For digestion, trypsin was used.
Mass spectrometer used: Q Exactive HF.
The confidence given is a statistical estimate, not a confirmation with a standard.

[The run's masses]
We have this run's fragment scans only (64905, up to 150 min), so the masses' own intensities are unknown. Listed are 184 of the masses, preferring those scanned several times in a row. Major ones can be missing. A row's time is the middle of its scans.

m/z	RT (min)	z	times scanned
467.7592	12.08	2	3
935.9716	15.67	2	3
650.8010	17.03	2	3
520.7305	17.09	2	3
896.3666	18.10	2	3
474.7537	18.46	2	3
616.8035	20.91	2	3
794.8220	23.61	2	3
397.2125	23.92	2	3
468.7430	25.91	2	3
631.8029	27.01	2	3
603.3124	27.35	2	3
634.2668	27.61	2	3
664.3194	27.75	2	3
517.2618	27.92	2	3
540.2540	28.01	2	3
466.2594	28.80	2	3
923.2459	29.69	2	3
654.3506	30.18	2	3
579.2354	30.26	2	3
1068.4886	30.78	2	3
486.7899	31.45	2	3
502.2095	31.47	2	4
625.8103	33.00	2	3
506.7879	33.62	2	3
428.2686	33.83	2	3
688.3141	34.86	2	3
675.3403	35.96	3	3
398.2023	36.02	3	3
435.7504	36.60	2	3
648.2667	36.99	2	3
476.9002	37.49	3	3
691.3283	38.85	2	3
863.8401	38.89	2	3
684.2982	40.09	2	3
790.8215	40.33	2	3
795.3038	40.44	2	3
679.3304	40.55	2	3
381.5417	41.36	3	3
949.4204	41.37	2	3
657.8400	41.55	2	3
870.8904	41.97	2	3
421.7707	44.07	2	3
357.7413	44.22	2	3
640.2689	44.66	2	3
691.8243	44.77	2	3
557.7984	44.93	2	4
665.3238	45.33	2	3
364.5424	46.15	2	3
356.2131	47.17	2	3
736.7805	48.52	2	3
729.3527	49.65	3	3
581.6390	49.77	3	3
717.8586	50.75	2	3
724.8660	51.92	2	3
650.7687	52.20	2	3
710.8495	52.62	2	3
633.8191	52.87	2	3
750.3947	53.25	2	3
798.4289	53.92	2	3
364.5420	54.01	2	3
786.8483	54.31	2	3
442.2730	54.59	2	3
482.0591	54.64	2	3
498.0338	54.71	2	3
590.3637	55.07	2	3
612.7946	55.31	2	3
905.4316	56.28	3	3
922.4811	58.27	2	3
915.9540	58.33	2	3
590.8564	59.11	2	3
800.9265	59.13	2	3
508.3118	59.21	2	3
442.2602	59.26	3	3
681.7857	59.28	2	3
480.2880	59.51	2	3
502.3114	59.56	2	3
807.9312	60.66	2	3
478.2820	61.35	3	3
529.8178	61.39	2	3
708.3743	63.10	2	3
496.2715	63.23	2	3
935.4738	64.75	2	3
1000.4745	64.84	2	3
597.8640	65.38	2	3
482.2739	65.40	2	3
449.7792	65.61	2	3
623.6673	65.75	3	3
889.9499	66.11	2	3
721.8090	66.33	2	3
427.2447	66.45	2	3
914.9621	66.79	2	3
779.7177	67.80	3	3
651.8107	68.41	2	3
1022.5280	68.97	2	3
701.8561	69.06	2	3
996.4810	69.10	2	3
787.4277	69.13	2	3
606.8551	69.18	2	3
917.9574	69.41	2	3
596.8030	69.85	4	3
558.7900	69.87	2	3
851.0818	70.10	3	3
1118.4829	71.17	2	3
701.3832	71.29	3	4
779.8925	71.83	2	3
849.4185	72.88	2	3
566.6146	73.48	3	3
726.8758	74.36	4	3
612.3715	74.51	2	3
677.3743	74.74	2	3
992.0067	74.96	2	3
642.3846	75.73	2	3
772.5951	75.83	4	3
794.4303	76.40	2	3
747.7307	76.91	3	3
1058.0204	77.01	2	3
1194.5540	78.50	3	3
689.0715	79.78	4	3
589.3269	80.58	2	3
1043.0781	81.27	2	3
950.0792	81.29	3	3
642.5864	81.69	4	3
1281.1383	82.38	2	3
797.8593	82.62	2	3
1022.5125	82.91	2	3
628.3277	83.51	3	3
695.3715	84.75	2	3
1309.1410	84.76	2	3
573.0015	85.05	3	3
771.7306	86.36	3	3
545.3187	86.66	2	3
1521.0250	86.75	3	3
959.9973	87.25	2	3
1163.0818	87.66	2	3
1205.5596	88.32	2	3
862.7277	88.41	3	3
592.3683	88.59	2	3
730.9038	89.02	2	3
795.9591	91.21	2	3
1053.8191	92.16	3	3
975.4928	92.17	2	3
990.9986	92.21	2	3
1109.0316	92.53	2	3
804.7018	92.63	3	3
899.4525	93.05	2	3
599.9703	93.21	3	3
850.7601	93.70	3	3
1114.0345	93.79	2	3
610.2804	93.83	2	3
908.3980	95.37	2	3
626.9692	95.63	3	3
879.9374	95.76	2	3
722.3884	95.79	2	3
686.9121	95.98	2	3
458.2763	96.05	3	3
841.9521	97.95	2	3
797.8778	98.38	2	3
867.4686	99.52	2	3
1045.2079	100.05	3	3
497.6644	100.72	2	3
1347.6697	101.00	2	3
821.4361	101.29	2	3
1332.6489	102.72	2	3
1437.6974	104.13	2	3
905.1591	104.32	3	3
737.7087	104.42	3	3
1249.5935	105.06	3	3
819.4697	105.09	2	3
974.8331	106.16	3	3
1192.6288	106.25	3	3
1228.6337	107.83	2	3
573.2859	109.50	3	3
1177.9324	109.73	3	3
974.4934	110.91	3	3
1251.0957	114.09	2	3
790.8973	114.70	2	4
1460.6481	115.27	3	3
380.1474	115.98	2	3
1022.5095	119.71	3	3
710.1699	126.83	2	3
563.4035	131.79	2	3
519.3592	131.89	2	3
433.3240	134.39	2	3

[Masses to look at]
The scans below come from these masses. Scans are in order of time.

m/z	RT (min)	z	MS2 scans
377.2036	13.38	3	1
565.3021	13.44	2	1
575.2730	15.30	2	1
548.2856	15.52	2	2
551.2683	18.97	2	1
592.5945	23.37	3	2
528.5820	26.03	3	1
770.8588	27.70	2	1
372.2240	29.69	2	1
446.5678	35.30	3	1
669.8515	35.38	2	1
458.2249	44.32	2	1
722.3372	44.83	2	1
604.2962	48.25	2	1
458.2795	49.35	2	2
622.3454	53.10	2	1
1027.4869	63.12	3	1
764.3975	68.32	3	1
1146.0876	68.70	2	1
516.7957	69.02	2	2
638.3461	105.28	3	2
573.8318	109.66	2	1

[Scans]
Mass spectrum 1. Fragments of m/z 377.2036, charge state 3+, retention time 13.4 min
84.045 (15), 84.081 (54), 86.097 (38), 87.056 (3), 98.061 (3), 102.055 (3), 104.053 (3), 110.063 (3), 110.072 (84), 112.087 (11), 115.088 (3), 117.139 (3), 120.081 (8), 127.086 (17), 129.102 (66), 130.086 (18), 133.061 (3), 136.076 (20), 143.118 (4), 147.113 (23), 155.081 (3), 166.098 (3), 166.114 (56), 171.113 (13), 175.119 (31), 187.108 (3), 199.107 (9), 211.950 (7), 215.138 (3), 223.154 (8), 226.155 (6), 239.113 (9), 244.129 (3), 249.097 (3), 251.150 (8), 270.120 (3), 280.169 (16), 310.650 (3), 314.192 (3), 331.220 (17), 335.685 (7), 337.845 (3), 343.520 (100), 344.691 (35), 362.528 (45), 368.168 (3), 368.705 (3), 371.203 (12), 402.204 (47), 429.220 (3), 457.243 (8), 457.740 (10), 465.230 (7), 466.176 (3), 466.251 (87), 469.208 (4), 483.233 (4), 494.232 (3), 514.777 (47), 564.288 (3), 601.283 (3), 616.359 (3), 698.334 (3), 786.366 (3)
Call: TPKDEIDRR (firm, 99%)
Annotated peaks: [(84.045, "imm E-H2O"), (84.081, "imm K-NH3"), (86.097, "imm L/I"), (102.055, "imm E"), (112.087, "imm R-NH3"), (166.114, "y2²⁺"), (171.113, "a2"), (175.119, "y1"), (199.107, "b2"), (226.155, "int. PK"), (244.129, "int. KD"), (280.169, "y4²⁺"), (314.192, "y2-NH3"), (331.220, "y2"), (335.685, "y5-H2O²⁺"), (343.520, "y8³⁺"), (344.691, "y5²⁺"), (371.203, "p-H2O³⁺"), (402.204, "y6²⁺"), (429.220, "y3-NH3"), (457.243, "y7-H2O²⁺"), (457.740, "y7-NH3²⁺"), (466.251, "y7²⁺"), (514.777, "y8²⁺"), (698.334, "int. PKDEID"), (786.366, "y6-NH3")]

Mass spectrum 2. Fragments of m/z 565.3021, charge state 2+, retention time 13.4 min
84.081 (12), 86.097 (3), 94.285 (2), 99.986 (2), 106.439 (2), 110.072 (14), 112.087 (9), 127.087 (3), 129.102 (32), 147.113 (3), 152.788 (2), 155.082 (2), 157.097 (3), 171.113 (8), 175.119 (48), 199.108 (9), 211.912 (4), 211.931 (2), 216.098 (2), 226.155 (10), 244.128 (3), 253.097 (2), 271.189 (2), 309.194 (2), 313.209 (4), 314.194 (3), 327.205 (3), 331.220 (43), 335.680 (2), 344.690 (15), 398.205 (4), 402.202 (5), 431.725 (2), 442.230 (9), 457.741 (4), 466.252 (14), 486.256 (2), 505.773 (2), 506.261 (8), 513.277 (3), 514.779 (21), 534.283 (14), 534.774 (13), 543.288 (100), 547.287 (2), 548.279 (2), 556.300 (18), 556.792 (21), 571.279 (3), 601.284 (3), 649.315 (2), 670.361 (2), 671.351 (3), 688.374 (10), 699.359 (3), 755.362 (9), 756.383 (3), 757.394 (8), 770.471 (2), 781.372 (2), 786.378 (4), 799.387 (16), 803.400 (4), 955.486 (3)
The same neutral mass as scan 1, in a different charge state and at about the same time. The peaks in common include scan 1's b2, y1, y2, y5²⁺, y6²⁺, y7²⁺ and y8²⁺.
Call: TPKDEIDRR (firm, 99%)
Annotated peaks: [(84.081, "imm K-NH3"), (86.097, "imm L/I"), (112.087, "imm R-NH3"), (171.113, "a2"), (175.119, "y1"), (199.108, "b2"), (226.155, "int. PK"), (244.128, "int. KD"), (309.194, "b3-H2O"), (313.209, "y2-H2O"), (314.194, "y2-NH3"), (327.205, "b3"), (331.220, "y2"), (335.680, "y5-H2O²⁺"), (344.690, "y5²⁺"), (402.202, "y6²⁺"), (442.230, "b4"), (457.741, "y7-NH3²⁺"), (466.252, "y7²⁺"), (486.256, "int. KDEI"), (505.773, "y8-H2O²⁺"), (506.261, "y8-NH3²⁺"), (514.779, "y8²⁺"), (556.300, "p-H2O²⁺"), (556.792, "p-NH3²⁺"), (571.279, "b5"), (670.361, "y5-H2O"), (671.351, "y5-NH3"), (688.374, "y5"), (781.372, "b7-H2O"), (786.378, "y6-NH3"), (799.387, "b7"), (803.400, "y6"), (955.486, "b8")]

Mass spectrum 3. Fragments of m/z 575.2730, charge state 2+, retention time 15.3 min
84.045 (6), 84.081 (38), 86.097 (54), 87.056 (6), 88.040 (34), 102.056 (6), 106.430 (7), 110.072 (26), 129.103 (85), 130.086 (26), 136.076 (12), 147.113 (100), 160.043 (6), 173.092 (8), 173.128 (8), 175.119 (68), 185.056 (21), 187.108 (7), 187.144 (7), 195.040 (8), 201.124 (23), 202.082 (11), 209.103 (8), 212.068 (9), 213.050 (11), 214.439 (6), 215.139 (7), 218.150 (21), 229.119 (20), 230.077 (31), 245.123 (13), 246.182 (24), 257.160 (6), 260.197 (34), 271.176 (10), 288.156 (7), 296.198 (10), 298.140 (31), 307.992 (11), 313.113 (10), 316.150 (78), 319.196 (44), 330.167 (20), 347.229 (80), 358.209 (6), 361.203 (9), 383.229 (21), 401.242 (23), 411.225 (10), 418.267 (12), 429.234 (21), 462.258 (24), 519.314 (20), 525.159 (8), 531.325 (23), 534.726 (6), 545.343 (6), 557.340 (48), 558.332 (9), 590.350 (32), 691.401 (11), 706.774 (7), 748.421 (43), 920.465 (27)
Call: DNGDGTATVTAK (firm, 99%)
Annotated peaks: [(84.081, "imm K-NH3"), (87.056, "imm N"), (88.040, "a1"), (129.103, "y1-H2O"), (130.086, "y1-NH3"), (147.113, "y1"), (201.124, "y2-NH3"), (202.082, "a2"), (212.068, "b2-H2O"), (213.050, "b2-NH3"), (218.150, "y2"), (230.077, "b2"), (319.196, "y3"), (401.242, "y4-NH3"), (418.267, "y4"), (519.314, "y5"), (590.350, "y6"), (691.401, "y7"), (748.421, "y8"), (920.465, "y10")]

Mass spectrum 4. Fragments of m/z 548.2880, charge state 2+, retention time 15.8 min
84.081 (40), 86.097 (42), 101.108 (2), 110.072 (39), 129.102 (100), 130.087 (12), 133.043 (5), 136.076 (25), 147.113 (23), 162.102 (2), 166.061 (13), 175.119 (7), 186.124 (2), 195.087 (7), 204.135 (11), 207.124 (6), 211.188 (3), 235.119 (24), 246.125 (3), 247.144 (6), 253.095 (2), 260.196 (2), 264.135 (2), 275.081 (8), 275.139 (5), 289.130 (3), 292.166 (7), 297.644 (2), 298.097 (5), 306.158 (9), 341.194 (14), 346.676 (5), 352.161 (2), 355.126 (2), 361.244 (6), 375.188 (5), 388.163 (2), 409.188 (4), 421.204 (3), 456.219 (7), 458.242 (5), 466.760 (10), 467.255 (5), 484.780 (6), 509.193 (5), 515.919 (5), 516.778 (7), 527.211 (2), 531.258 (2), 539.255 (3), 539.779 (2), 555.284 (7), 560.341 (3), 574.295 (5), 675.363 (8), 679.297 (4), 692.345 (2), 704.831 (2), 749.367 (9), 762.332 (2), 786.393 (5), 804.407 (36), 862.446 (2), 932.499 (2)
Call: YKEDQATLK (firm, 99%)
Annotated peaks: [(84.081, "imm K-NH3"), (86.097, "imm L/I"), (101.108, "imm K"), (129.102, "y1-H2O"), (130.087, "y1-NH3"), (136.076, "imm Y"), (147.113, "y1"), (260.196, "y2"), (275.139, "b2-NH3"), (292.166, "b2"), (361.244, "y3"), (421.204, "b3"), (458.242, "y8-NH3²⁺"), (466.760, "y8²⁺"), (539.779, "p-NH3²⁺"), (560.341, "y5"), (675.363, "y6"), (786.393, "y7-H2O"), (804.407, "y7"), (932.499, "y8")]

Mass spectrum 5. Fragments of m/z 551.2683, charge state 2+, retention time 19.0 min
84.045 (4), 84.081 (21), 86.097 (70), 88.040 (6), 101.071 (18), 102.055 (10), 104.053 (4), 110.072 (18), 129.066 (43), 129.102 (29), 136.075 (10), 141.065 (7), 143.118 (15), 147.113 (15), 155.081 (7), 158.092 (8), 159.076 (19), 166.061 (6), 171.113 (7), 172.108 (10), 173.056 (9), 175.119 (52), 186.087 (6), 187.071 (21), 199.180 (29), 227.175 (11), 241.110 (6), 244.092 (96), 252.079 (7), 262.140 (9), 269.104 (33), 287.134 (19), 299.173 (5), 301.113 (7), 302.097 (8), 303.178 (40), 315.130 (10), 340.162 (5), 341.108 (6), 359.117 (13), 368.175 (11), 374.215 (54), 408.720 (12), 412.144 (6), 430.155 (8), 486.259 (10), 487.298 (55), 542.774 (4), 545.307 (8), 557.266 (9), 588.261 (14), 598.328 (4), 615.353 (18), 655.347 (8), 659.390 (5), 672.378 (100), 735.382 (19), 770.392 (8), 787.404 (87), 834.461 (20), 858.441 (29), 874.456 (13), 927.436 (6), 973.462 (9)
Call: AGDADGQLAGAR (firm, 99%)
Annotated peaks: [(84.045, "imm Q-NH3"), (86.097, "imm L/I"), (88.040, "imm D"), (101.071, "a2"), (129.066, "b2"), (158.092, "y1-NH3"), (159.076, "int. DA-CO"), (173.056, "int. GD"), (175.119, "y1"), (186.087, "int. GQ"), (187.071, "int. DA"), (244.092, "b3"), (287.134, "a4"), (299.173, "int. GQL"), (301.113, "int. DGQ"), (302.097, "int. DAD"), (303.178, "y3"), (315.130, "b4"), (359.117, "int. GDAD"), (374.215, "y4"), (412.144, "b5-H2O"), (430.155, "b5"), (487.298, "y5"), (598.328, "y6-NH3"), (615.353, "y6"), (655.347, "y7-NH3"), (672.378, "y7"), (787.404, "y8"), (858.441, "y9"), (973.462, "y10")]

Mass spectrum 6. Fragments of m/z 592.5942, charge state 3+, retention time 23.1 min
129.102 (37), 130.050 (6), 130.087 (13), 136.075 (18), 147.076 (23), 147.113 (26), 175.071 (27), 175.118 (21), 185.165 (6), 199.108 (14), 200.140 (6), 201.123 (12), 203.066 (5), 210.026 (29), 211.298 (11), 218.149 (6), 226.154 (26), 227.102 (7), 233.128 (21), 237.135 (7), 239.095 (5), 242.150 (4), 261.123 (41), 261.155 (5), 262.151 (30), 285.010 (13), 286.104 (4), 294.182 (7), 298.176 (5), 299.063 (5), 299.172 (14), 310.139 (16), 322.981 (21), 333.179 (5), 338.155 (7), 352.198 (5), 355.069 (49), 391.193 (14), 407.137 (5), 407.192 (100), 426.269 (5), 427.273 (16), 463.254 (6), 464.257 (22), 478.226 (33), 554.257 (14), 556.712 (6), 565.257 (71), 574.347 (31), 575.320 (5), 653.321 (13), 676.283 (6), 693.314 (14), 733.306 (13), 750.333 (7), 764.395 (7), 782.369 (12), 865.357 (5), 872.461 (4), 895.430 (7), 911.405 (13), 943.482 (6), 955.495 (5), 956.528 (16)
Call: unassigned

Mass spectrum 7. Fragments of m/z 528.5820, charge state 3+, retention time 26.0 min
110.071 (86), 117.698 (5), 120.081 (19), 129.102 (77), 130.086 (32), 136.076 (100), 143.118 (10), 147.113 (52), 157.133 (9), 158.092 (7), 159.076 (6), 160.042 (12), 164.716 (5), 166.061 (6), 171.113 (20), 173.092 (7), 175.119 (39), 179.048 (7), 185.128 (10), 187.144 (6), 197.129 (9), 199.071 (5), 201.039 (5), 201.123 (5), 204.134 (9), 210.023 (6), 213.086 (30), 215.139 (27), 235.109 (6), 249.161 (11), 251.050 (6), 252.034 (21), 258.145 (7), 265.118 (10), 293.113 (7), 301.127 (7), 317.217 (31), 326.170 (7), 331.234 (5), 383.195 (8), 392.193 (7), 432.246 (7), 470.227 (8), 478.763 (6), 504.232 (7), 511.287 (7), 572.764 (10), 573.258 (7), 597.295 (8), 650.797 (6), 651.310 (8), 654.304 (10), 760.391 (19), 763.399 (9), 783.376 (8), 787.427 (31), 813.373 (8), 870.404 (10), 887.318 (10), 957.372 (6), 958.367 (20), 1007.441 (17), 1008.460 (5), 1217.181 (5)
Call: IYYHHSDYIGGMK (firm, 99%)
Annotated peaks: [(110.071, "imm H"), (129.102, "y1-H2O"), (130.086, "y1-NH3"), (136.076, "imm Y"), (147.113, "y1"), (249.161, "a2"), (392.193, "y4"), (504.232, "y9²⁺"), (572.764, "y10²⁺"), (651.310, "y6-NH3"), (654.304, "y11²⁺"), (783.376, "y7"), (870.404, "y8"), (1007.441, "y9")]

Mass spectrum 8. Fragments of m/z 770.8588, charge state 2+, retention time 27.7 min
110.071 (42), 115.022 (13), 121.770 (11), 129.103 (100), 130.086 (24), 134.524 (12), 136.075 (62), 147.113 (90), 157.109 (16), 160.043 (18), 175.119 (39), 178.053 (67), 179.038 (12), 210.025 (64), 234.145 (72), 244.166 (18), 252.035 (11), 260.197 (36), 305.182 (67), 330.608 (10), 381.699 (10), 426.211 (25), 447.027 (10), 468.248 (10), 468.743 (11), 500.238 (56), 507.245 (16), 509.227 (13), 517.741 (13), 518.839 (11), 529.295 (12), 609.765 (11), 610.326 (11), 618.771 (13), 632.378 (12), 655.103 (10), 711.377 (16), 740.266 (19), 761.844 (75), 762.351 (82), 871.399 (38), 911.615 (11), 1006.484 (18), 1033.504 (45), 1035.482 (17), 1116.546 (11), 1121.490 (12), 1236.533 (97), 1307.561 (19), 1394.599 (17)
Call: RPGDIATC[Carbamidomethyl]YSDASK (firm, 99%)
Annotated peaks: [(129.103, "y1-H2O"), (130.086, "y1-NH3"), (136.075, "imm Y"), (147.113, "y1"), (234.145, "y2"), (305.182, "y3"), (426.211, "b4"), (507.245, "y5"), (509.227, "b9-NH3²⁺"), (517.741, "b9²⁺"), (609.765, "b11-H2O²⁺"), (610.326, "b6"), (618.771, "b11²⁺"), (711.377, "b7"), (761.844, "p-H2O²⁺"), (762.351, "p-NH3²⁺"), (871.399, "b8"), (1121.490, "b10"), (1236.533, "b11"), (1307.561, "b12"), (1394.599, "b13")]

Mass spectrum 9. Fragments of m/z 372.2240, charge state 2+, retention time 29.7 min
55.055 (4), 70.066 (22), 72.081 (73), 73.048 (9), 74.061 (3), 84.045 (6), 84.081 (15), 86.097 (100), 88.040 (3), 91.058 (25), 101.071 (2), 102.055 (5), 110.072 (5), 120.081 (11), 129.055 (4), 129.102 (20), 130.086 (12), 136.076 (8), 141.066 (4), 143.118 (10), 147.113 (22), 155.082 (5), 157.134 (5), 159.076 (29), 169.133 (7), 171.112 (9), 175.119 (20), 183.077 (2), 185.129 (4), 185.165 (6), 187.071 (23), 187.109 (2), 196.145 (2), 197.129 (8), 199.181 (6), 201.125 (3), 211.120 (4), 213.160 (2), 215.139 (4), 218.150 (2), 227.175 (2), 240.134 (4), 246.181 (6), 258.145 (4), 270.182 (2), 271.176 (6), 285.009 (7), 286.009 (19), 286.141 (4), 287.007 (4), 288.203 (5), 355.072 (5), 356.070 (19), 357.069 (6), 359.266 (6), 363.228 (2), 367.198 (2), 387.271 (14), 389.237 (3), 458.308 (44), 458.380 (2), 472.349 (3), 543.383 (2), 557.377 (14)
Call: DAVAVIR (good, 95%)
Annotated peaks: [(72.081, "imm V"), (86.097, "imm L/I"), (88.040, "a1"), (143.118, "int. AV-CO"), (159.076, "a2"), (171.112, "int. AV"), (175.119, "y1"), (185.165, "int. VI-CO"), (187.071, "b2"), (213.160, "int. VI"), (258.145, "a3"), (270.182, "int. VAV"), (271.176, "y2-NH3"), (286.141, "b3"), (288.203, "y2"), (387.271, "y3"), (458.308, "y4"), (557.377, "y5")]

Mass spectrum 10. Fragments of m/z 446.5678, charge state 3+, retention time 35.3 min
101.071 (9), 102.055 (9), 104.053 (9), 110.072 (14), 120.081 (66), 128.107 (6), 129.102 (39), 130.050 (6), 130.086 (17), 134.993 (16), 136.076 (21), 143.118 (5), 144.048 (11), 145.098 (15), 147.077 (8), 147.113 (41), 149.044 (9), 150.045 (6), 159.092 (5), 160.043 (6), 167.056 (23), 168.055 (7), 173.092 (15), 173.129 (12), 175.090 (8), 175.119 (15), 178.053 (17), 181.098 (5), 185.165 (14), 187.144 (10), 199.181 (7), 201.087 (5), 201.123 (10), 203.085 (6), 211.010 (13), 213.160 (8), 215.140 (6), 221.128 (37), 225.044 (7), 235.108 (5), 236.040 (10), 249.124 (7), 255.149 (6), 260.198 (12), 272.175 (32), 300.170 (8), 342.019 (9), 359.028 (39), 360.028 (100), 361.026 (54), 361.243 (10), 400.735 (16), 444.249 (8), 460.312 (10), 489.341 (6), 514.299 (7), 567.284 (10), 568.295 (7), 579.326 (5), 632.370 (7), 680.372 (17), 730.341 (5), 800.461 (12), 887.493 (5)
Call: TFMASPATIDRK (good, 90%)
Annotated peaks: [(104.053, "imm M"), (120.081, "imm F"), (129.102, "y1-H2O"), (130.086, "y1-NH3"), (147.113, "y1"), (221.128, "a2"), (249.124, "b2"), (400.735, "y7²⁺"), (444.249, "y8²⁺"), (514.299, "y4-NH3"), (632.370, "y5"), (800.461, "y7"), (887.493, "y8")]

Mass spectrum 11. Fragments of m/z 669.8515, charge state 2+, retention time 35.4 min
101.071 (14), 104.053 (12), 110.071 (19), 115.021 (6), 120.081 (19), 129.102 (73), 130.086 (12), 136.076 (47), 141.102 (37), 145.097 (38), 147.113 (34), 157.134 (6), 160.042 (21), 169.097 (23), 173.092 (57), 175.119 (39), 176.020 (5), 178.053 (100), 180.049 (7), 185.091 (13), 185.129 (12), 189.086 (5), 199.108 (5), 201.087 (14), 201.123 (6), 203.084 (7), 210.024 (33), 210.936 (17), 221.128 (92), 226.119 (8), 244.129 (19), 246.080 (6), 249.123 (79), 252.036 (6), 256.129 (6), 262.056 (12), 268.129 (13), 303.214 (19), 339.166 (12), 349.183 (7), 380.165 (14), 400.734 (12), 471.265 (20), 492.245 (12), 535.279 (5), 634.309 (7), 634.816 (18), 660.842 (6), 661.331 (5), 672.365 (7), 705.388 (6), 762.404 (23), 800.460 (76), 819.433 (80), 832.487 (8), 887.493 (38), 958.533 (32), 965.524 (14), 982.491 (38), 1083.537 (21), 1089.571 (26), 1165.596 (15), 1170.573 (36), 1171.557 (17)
Call: TFMASPATIDRK selected as M+1 (firm, 99%)
Annotated peaks: [(104.053, "imm M"), (120.081, "imm F"), (129.102, "y1-H2O"), (130.086, "y1-NH3"), (147.113, "y1"), (221.128, "a2"), (249.123, "b2"), (256.129, "int. ASP"), (303.214, "y2"), (380.165, "b3"), (400.734, "y7²⁺"), (800.460, "y7"), (887.493, "y8"), (958.533, "y9"), (1089.571, "y10")]

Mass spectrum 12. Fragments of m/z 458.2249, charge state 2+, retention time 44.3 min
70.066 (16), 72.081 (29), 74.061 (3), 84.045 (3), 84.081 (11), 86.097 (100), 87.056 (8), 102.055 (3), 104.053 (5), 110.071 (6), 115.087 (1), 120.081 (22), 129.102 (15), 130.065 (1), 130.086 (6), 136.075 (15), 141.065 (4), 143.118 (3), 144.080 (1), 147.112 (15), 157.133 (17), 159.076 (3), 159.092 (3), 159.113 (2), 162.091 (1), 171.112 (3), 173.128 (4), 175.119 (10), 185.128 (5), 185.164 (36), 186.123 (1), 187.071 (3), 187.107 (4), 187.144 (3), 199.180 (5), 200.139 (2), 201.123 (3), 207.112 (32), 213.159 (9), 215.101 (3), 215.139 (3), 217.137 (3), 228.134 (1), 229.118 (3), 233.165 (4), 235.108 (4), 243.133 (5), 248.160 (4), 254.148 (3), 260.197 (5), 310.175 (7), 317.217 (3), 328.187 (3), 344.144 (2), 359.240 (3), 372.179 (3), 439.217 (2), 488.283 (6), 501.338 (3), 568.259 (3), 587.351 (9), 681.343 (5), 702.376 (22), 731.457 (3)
Call: AYIEEYK (tentative, 40%) or SFLEEYK (tentative, 40%)
Annotated peaks (top candidate): [(84.045, "imm E-H2O"), (84.081, "imm K-NH3"), (86.097, "imm L/I"), (102.055, "imm E"), (129.102, "y1-H2O"), (130.086, "y1-NH3"), (136.075, "imm Y"), (147.112, "y1"), (207.112, "a2"), (235.108, "b2"), (310.175, "y2"), (439.217, "y3"), (568.259, "y4"), (681.343, "y5")]

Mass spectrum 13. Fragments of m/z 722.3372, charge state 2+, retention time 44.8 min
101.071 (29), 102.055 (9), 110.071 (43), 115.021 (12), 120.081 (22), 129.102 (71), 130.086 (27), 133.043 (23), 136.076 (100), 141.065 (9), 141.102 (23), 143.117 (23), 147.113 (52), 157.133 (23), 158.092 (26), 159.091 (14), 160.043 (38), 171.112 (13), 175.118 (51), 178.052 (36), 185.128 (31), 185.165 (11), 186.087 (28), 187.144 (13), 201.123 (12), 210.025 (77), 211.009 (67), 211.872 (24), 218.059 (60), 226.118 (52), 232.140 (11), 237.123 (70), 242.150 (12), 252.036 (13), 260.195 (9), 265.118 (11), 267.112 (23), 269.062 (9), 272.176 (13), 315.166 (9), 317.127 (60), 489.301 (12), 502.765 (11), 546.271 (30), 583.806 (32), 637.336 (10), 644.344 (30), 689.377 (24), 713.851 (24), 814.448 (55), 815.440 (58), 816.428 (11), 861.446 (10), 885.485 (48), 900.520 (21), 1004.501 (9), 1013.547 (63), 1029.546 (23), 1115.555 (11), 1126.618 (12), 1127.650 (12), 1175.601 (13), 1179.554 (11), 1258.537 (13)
Call: TYDEM[Oxidation]VAEGLATK (good, 90%)
Annotated peaks: [(102.055, "imm E"), (129.102, "y1-H2O"), (130.086, "y1-NH3"), (136.076, "imm Y"), (147.113, "y1"), (237.123, "a2"), (265.118, "b2"), (489.301, "y5"), (689.377, "y7"), (1115.555, "y11-CH4SO"), (1179.554, "y11")]

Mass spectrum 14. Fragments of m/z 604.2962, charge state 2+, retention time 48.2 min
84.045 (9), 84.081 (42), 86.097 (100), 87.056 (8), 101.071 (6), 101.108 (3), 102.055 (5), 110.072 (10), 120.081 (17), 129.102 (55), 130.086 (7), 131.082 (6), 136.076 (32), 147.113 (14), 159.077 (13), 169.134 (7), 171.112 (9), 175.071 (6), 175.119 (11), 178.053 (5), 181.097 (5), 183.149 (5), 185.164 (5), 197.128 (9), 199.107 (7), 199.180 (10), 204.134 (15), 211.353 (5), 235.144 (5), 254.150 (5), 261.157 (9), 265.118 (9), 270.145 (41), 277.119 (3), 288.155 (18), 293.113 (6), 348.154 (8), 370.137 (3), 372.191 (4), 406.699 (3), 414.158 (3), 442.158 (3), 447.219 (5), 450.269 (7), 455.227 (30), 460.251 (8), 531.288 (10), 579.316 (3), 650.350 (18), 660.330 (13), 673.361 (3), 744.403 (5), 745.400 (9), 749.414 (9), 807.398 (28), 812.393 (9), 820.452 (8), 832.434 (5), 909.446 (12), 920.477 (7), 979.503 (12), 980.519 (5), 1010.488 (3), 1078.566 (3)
Call: TGNDAVAEFVGK (good, 90%)
Annotated peaks: [(84.045, "imm E-H2O"), (84.081, "imm K-NH3"), (87.056, "imm N"), (101.108, "imm K"), (102.055, "imm E"), (120.081, "imm F"), (129.102, "y1-H2O"), (130.086, "y1-NH3"), (131.082, "a2"), (147.113, "y1"), (159.077, "b2"), (204.134, "y2"), (370.137, "b4-H2O"), (442.158, "b5-NH3"), (450.269, "y4"), (579.316, "y5"), (650.350, "y6"), (749.414, "y7"), (820.452, "y8")]

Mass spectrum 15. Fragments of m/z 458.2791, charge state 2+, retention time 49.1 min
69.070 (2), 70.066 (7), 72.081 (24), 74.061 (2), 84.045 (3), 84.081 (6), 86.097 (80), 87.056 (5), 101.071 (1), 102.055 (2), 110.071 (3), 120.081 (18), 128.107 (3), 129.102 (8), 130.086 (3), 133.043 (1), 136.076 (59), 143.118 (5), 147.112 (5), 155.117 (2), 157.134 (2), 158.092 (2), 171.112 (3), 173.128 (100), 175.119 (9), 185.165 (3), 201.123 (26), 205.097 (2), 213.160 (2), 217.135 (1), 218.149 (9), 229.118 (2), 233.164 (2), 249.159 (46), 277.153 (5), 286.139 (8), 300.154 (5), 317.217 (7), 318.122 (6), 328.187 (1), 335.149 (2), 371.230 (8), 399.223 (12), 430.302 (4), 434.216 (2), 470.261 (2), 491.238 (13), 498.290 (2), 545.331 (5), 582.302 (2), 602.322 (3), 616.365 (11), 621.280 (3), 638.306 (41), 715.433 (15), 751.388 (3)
Call: SIVADIVAK (firm, 98%)
Annotated peaks: [(72.081, "imm V"), (84.081, "imm K-NH3"), (86.097, "imm L/I"), (129.102, "y1-H2O"), (130.086, "y1-NH3"), (143.118, "int. VA-CO"), (147.112, "y1"), (171.112, "int. VA"), (173.128, "a2"), (185.165, "int. IV-CO"), (201.123, "b2"), (213.160, "int. IV"), (218.149, "y2"), (229.118, "int. DI"), (286.139, "int. VAD"), (300.154, "int. ADI"), (317.217, "y3"), (328.187, "int. DIV"), (371.230, "b4"), (399.223, "int. IVAD"), (430.302, "y4"), (545.331, "y5"), (616.365, "y6"), (715.433, "y7")]

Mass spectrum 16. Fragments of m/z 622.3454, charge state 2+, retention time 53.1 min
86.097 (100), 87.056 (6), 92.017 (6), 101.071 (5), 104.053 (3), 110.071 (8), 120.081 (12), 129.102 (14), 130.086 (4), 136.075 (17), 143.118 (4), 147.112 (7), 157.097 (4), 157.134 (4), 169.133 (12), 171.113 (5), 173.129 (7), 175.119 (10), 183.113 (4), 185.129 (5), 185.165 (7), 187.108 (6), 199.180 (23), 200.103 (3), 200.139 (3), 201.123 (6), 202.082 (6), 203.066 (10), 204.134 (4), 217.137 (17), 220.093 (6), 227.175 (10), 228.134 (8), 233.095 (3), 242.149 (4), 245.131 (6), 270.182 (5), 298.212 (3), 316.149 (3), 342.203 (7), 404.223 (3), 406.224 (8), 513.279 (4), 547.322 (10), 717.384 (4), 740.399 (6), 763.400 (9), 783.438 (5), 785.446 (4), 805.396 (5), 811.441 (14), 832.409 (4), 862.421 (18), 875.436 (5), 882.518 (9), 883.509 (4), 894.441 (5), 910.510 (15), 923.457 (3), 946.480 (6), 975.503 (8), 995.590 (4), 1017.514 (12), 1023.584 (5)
Call: LIAAAQQIMER (good, 90%)
Annotated peaks: [(86.097, "imm L/I"), (101.071, "imm Q"), (104.053, "imm M"), (175.119, "y1"), (199.180, "a2"), (227.175, "b2"), (298.212, "b3"), (875.436, "y7"), (946.480, "y8"), (1017.514, "y9")]

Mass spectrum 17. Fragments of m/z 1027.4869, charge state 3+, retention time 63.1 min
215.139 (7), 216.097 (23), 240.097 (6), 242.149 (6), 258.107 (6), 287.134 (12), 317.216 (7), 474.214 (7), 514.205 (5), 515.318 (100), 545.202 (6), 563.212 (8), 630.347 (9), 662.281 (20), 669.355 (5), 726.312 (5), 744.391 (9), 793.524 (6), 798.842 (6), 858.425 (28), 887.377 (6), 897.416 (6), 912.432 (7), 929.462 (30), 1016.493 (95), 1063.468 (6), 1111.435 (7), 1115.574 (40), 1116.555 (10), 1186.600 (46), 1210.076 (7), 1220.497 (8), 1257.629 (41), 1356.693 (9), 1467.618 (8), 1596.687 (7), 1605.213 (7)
Call: SQAEM[Oxidation]VGDNYDKIEQVAAVSANNDPTIGK (firm, 99%)
Annotated peaks: [(215.139, "int. TI"), (216.097, "b2"), (240.097, "int. EQ-H2O"), (242.149, "int. VAA"), (258.107, "int. EQ"), (287.134, "b3"), (317.216, "y3"), (515.318, "y5"), (545.202, "b5-H2O"), (563.212, "b5"), (630.347, "y6"), (662.281, "b6"), (744.391, "y7"), (798.842, "b14²⁺"), (858.425, "y8"), (912.432, "y9-NH3"), (929.462, "y9"), (1016.493, "y10"), (1111.435, "b10"), (1115.574, "y11"), (1186.600, "y12"), (1210.076, "y23²⁺"), (1257.629, "y13"), (1356.693, "y14"), (1467.618, "b13"), (1596.687, "b14")]

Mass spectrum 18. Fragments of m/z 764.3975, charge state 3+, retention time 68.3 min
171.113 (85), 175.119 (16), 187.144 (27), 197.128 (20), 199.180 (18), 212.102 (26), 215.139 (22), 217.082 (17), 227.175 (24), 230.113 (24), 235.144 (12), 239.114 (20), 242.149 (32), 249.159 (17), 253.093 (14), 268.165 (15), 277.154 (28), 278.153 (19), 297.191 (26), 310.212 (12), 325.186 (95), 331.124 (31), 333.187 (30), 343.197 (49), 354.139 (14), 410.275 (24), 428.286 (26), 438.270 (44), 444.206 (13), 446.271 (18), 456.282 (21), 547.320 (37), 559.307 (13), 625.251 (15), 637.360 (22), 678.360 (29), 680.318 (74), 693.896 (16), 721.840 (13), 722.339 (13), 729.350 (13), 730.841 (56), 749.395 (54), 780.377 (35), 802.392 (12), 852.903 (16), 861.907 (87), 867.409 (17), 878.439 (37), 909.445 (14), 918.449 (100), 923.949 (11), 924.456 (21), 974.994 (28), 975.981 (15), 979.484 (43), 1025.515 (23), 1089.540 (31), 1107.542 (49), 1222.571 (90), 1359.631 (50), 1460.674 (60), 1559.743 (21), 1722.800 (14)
Call: LGATIIYVTHDQTEAMTLGTR (firm, 99%)
Annotated peaks: [(171.113, "b2"), (175.119, "y1"), (187.144, "int. TI-CO"), (197.128, "int. TI-H2O"), (199.180, "int. II-CO"), (212.102, "int. QT-H2O"), (215.139, "int. TI"), (227.175, "int. II"), (230.113, "int. QT"), (239.114, "int. TH"), (242.149, "b3"), (249.159, "int. IY-CO"), (253.093, "int. HD"), (277.154, "int. IY"), (325.186, "b4-H2O"), (333.187, "y3"), (343.197, "b4"), (354.139, "int. THD"), (428.286, "a5"), (438.270, "b5-H2O"), (446.271, "y4"), (456.282, "b5"), (547.320, "y5"), (678.360, "y6"), (680.318, "y12²⁺"), (721.840, "y13-H2O²⁺"), (722.339, "y13-H2O²⁺ M+1"), (730.841, "y13²⁺"), (749.395, "y7"), (780.377, "y14²⁺"), (852.903, "y15-H2O²⁺"), (861.907, "y15²⁺"), (878.439, "y8"), (909.445, "y16-H2O²⁺"), (918.449, "y16²⁺"), (974.994, "y17²⁺"), (979.484, "y9"), (1025.515, "y18²⁺"), (1089.540, "y20²⁺"), (1107.542, "y10"), (1222.571, "y11"), (1359.631, "y12"), (1460.674, "y13"), (1559.743, "y14"), (1722.800, "y15")]

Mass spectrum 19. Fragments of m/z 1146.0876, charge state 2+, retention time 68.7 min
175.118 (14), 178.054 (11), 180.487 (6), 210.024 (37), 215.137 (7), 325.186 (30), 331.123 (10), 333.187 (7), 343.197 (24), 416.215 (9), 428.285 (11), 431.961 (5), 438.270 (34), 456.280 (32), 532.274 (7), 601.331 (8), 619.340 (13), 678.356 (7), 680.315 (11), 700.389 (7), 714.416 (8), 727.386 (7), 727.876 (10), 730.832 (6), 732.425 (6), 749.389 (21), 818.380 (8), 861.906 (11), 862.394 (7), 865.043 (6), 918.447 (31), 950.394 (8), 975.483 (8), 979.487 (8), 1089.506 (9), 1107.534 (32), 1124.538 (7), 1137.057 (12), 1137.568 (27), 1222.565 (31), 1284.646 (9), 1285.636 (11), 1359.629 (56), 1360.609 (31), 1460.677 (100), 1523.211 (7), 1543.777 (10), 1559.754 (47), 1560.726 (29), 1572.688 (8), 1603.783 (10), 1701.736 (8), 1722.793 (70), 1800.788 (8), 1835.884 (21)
The same neutral mass as scan 18, at another charge and at about the same time. Shared peaks include that scan's y12, y12²⁺, y13, y13²⁺, y14, y15, y15²⁺ and y16²⁺.
Call: LGATIIYVTHDQTEAMTLGTR (firm, 99%)
Annotated peaks: [(175.118, "y1"), (215.137, "int. TI"), (325.186, "b4-H2O"), (333.187, "y3"), (343.197, "b4"), (428.285, "a5"), (438.270, "b5-H2O"), (456.280, "b5"), (678.356, "y6"), (680.315, "y12²⁺"), (714.416, "b7-H2O"), (730.832, "y13²⁺"), (732.425, "b7"), (749.389, "y7"), (861.906, "y15²⁺"), (918.447, "y16²⁺"), (979.487, "y9"), (1107.534, "y10"), (1137.568, "p-NH3²⁺"), (1222.565, "y11"), (1359.629, "y12"), (1460.677, "y13"), (1559.754, "y14"), (1722.793, "y15"), (1835.884, "y16")]

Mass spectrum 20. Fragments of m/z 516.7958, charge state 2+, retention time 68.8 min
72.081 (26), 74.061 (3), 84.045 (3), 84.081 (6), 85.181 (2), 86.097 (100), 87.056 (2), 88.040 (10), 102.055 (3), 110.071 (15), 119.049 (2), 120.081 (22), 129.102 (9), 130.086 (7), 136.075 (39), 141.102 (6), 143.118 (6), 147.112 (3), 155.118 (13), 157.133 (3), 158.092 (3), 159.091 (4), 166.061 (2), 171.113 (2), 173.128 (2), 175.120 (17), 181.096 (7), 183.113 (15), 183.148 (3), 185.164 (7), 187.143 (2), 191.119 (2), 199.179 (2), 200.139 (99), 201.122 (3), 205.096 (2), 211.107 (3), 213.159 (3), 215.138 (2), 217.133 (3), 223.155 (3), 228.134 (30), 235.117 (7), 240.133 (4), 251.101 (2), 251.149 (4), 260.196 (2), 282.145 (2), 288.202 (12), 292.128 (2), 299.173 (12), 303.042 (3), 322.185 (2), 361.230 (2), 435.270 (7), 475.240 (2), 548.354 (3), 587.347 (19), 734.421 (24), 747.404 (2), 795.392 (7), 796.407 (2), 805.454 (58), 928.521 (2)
Call: NIAFGLELR (good, 95%)
Annotated peaks: [(84.045, "imm E-H2O"), (86.097, "imm L/I"), (87.056, "a1"), (102.055, "imm E"), (120.081, "imm F"), (143.118, "int. GL-CO"), (158.092, "y1-NH3"), (171.113, "int. GL"), (175.120, "y1"), (200.139, "a2"), (205.096, "int. FG"), (211.107, "b2-NH3"), (228.134, "b2"), (282.145, "b3-NH3"), (288.202, "y2"), (299.173, "b3"), (587.347, "y5"), (734.421, "y6"), (805.454, "y7")]

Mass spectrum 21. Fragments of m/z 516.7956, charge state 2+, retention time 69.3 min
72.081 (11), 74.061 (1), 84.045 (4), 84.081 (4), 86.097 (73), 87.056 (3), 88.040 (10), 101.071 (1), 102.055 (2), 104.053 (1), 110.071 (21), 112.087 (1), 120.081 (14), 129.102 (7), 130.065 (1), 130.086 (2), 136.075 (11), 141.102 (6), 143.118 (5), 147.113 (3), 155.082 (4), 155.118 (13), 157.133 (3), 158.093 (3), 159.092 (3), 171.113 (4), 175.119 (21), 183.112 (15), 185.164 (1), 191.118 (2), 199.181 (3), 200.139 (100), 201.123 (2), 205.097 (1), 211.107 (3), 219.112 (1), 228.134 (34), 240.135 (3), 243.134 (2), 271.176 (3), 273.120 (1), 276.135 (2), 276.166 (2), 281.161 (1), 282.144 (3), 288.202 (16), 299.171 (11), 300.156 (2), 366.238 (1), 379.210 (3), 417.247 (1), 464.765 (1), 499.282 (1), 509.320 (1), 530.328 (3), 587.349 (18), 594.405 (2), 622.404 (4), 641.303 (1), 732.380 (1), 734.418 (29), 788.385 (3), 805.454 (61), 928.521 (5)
Same precursor as scan 20. The peaks in common include that scan's b2, b3, y1, y2, y5, y6 and y7.
Call: NIAFGLELR (firm, 99%)
Annotated peaks: [(84.045, "imm E-H2O"), (86.097, "imm L/I"), (87.056, "a1"), (102.055, "imm E"), (112.087, "imm R-NH3"), (120.081, "imm F"), (143.118, "int. GL-CO"), (158.093, "y1-NH3"), (171.113, "int. GL"), (175.119, "y1"), (191.118, "int. AF-CO"), (200.139, "a2"), (205.097, "int. FG"), (211.107, "b2-NH3"), (219.112, "int. AF"), (228.134, "b2"), (243.134, "int. LE"), (271.176, "a3"), (276.135, "int. AFG"), (281.161, "b3-H2O"), (282.144, "b3-NH3"), (288.202, "y2"), (299.171, "b3"), (300.156, "int. GLE"), (417.247, "y3"), (530.328, "y4"), (587.349, "y5"), (734.418, "y6"), (805.454, "y7")]

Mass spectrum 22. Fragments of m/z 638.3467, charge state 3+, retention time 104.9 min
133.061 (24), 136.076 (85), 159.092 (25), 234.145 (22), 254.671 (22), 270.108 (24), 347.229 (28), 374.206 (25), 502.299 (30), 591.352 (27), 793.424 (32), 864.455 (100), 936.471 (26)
Call: EASFKPYIIAAMIMLSK (good, 90%)
Annotated peaks: [(136.076, "imm Y"), (234.145, "y2"), (270.108, "b3-H2O"), (347.229, "y3"), (374.206, "int. PYI"), (502.299, "int. KPYI"), (591.352, "y5"), (793.424, "y7"), (864.455, "y8"), (936.471, "b8")]

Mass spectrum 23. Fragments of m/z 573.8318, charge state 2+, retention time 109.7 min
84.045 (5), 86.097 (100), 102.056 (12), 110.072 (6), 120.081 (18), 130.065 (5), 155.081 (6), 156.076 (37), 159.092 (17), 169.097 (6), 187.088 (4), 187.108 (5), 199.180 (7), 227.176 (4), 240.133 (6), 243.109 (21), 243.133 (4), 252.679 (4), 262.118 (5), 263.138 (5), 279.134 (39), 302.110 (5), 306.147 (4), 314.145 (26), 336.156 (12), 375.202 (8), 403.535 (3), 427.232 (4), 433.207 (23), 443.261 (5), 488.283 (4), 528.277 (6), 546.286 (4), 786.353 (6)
Call: LLFNLLPGPY (firm, 99%)
Annotated peaks: [(86.097, "imm L/I"), (120.081, "imm F"), (155.081, "int. PG"), (199.180, "a2"), (227.176, "b2"), (262.118, "int. FN"), (279.134, "y2"), (336.156, "y3"), (375.202, "int. LFN"), (433.207, "y4"), (488.283, "b4"), (546.286, "y5")]

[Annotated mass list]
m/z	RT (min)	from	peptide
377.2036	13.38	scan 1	TPKDEIDRR
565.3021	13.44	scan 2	TPKDEIDRR
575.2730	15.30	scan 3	DNGDGTATVTAK
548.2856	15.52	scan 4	YKEDQATLK
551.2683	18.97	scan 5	AGDADGQLAGAR
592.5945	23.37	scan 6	unlabelled
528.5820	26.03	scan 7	IYYHHSDYIGGMK
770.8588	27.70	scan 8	RPGDIATC[Carbamidomethyl]YSDASK
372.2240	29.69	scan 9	DAVAVIR
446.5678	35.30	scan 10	TFMASPATIDRK
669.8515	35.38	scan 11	TFMASPATIDRK selected as M+1
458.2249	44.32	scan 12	AYIEEYK (only a guess)
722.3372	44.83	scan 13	TYDEM[Oxidation]VAEGLATK
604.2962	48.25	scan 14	TGNDAVAEFVGK
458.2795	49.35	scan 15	SIVADIVAK
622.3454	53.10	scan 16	LIAAAQQIMER
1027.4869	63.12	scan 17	SQAEM[Oxidation]VGDNYDKIEQVAAVSANNDPTIGK
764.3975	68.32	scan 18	LGATIIYVTHDQTEAMTLGTR
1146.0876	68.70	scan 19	LGATIIYVTHDQTEAMTLGTR
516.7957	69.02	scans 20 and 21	NIAFGLELR
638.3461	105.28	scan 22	EASFKPYIIAAMIMLSK
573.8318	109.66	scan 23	LLFNLLPGPY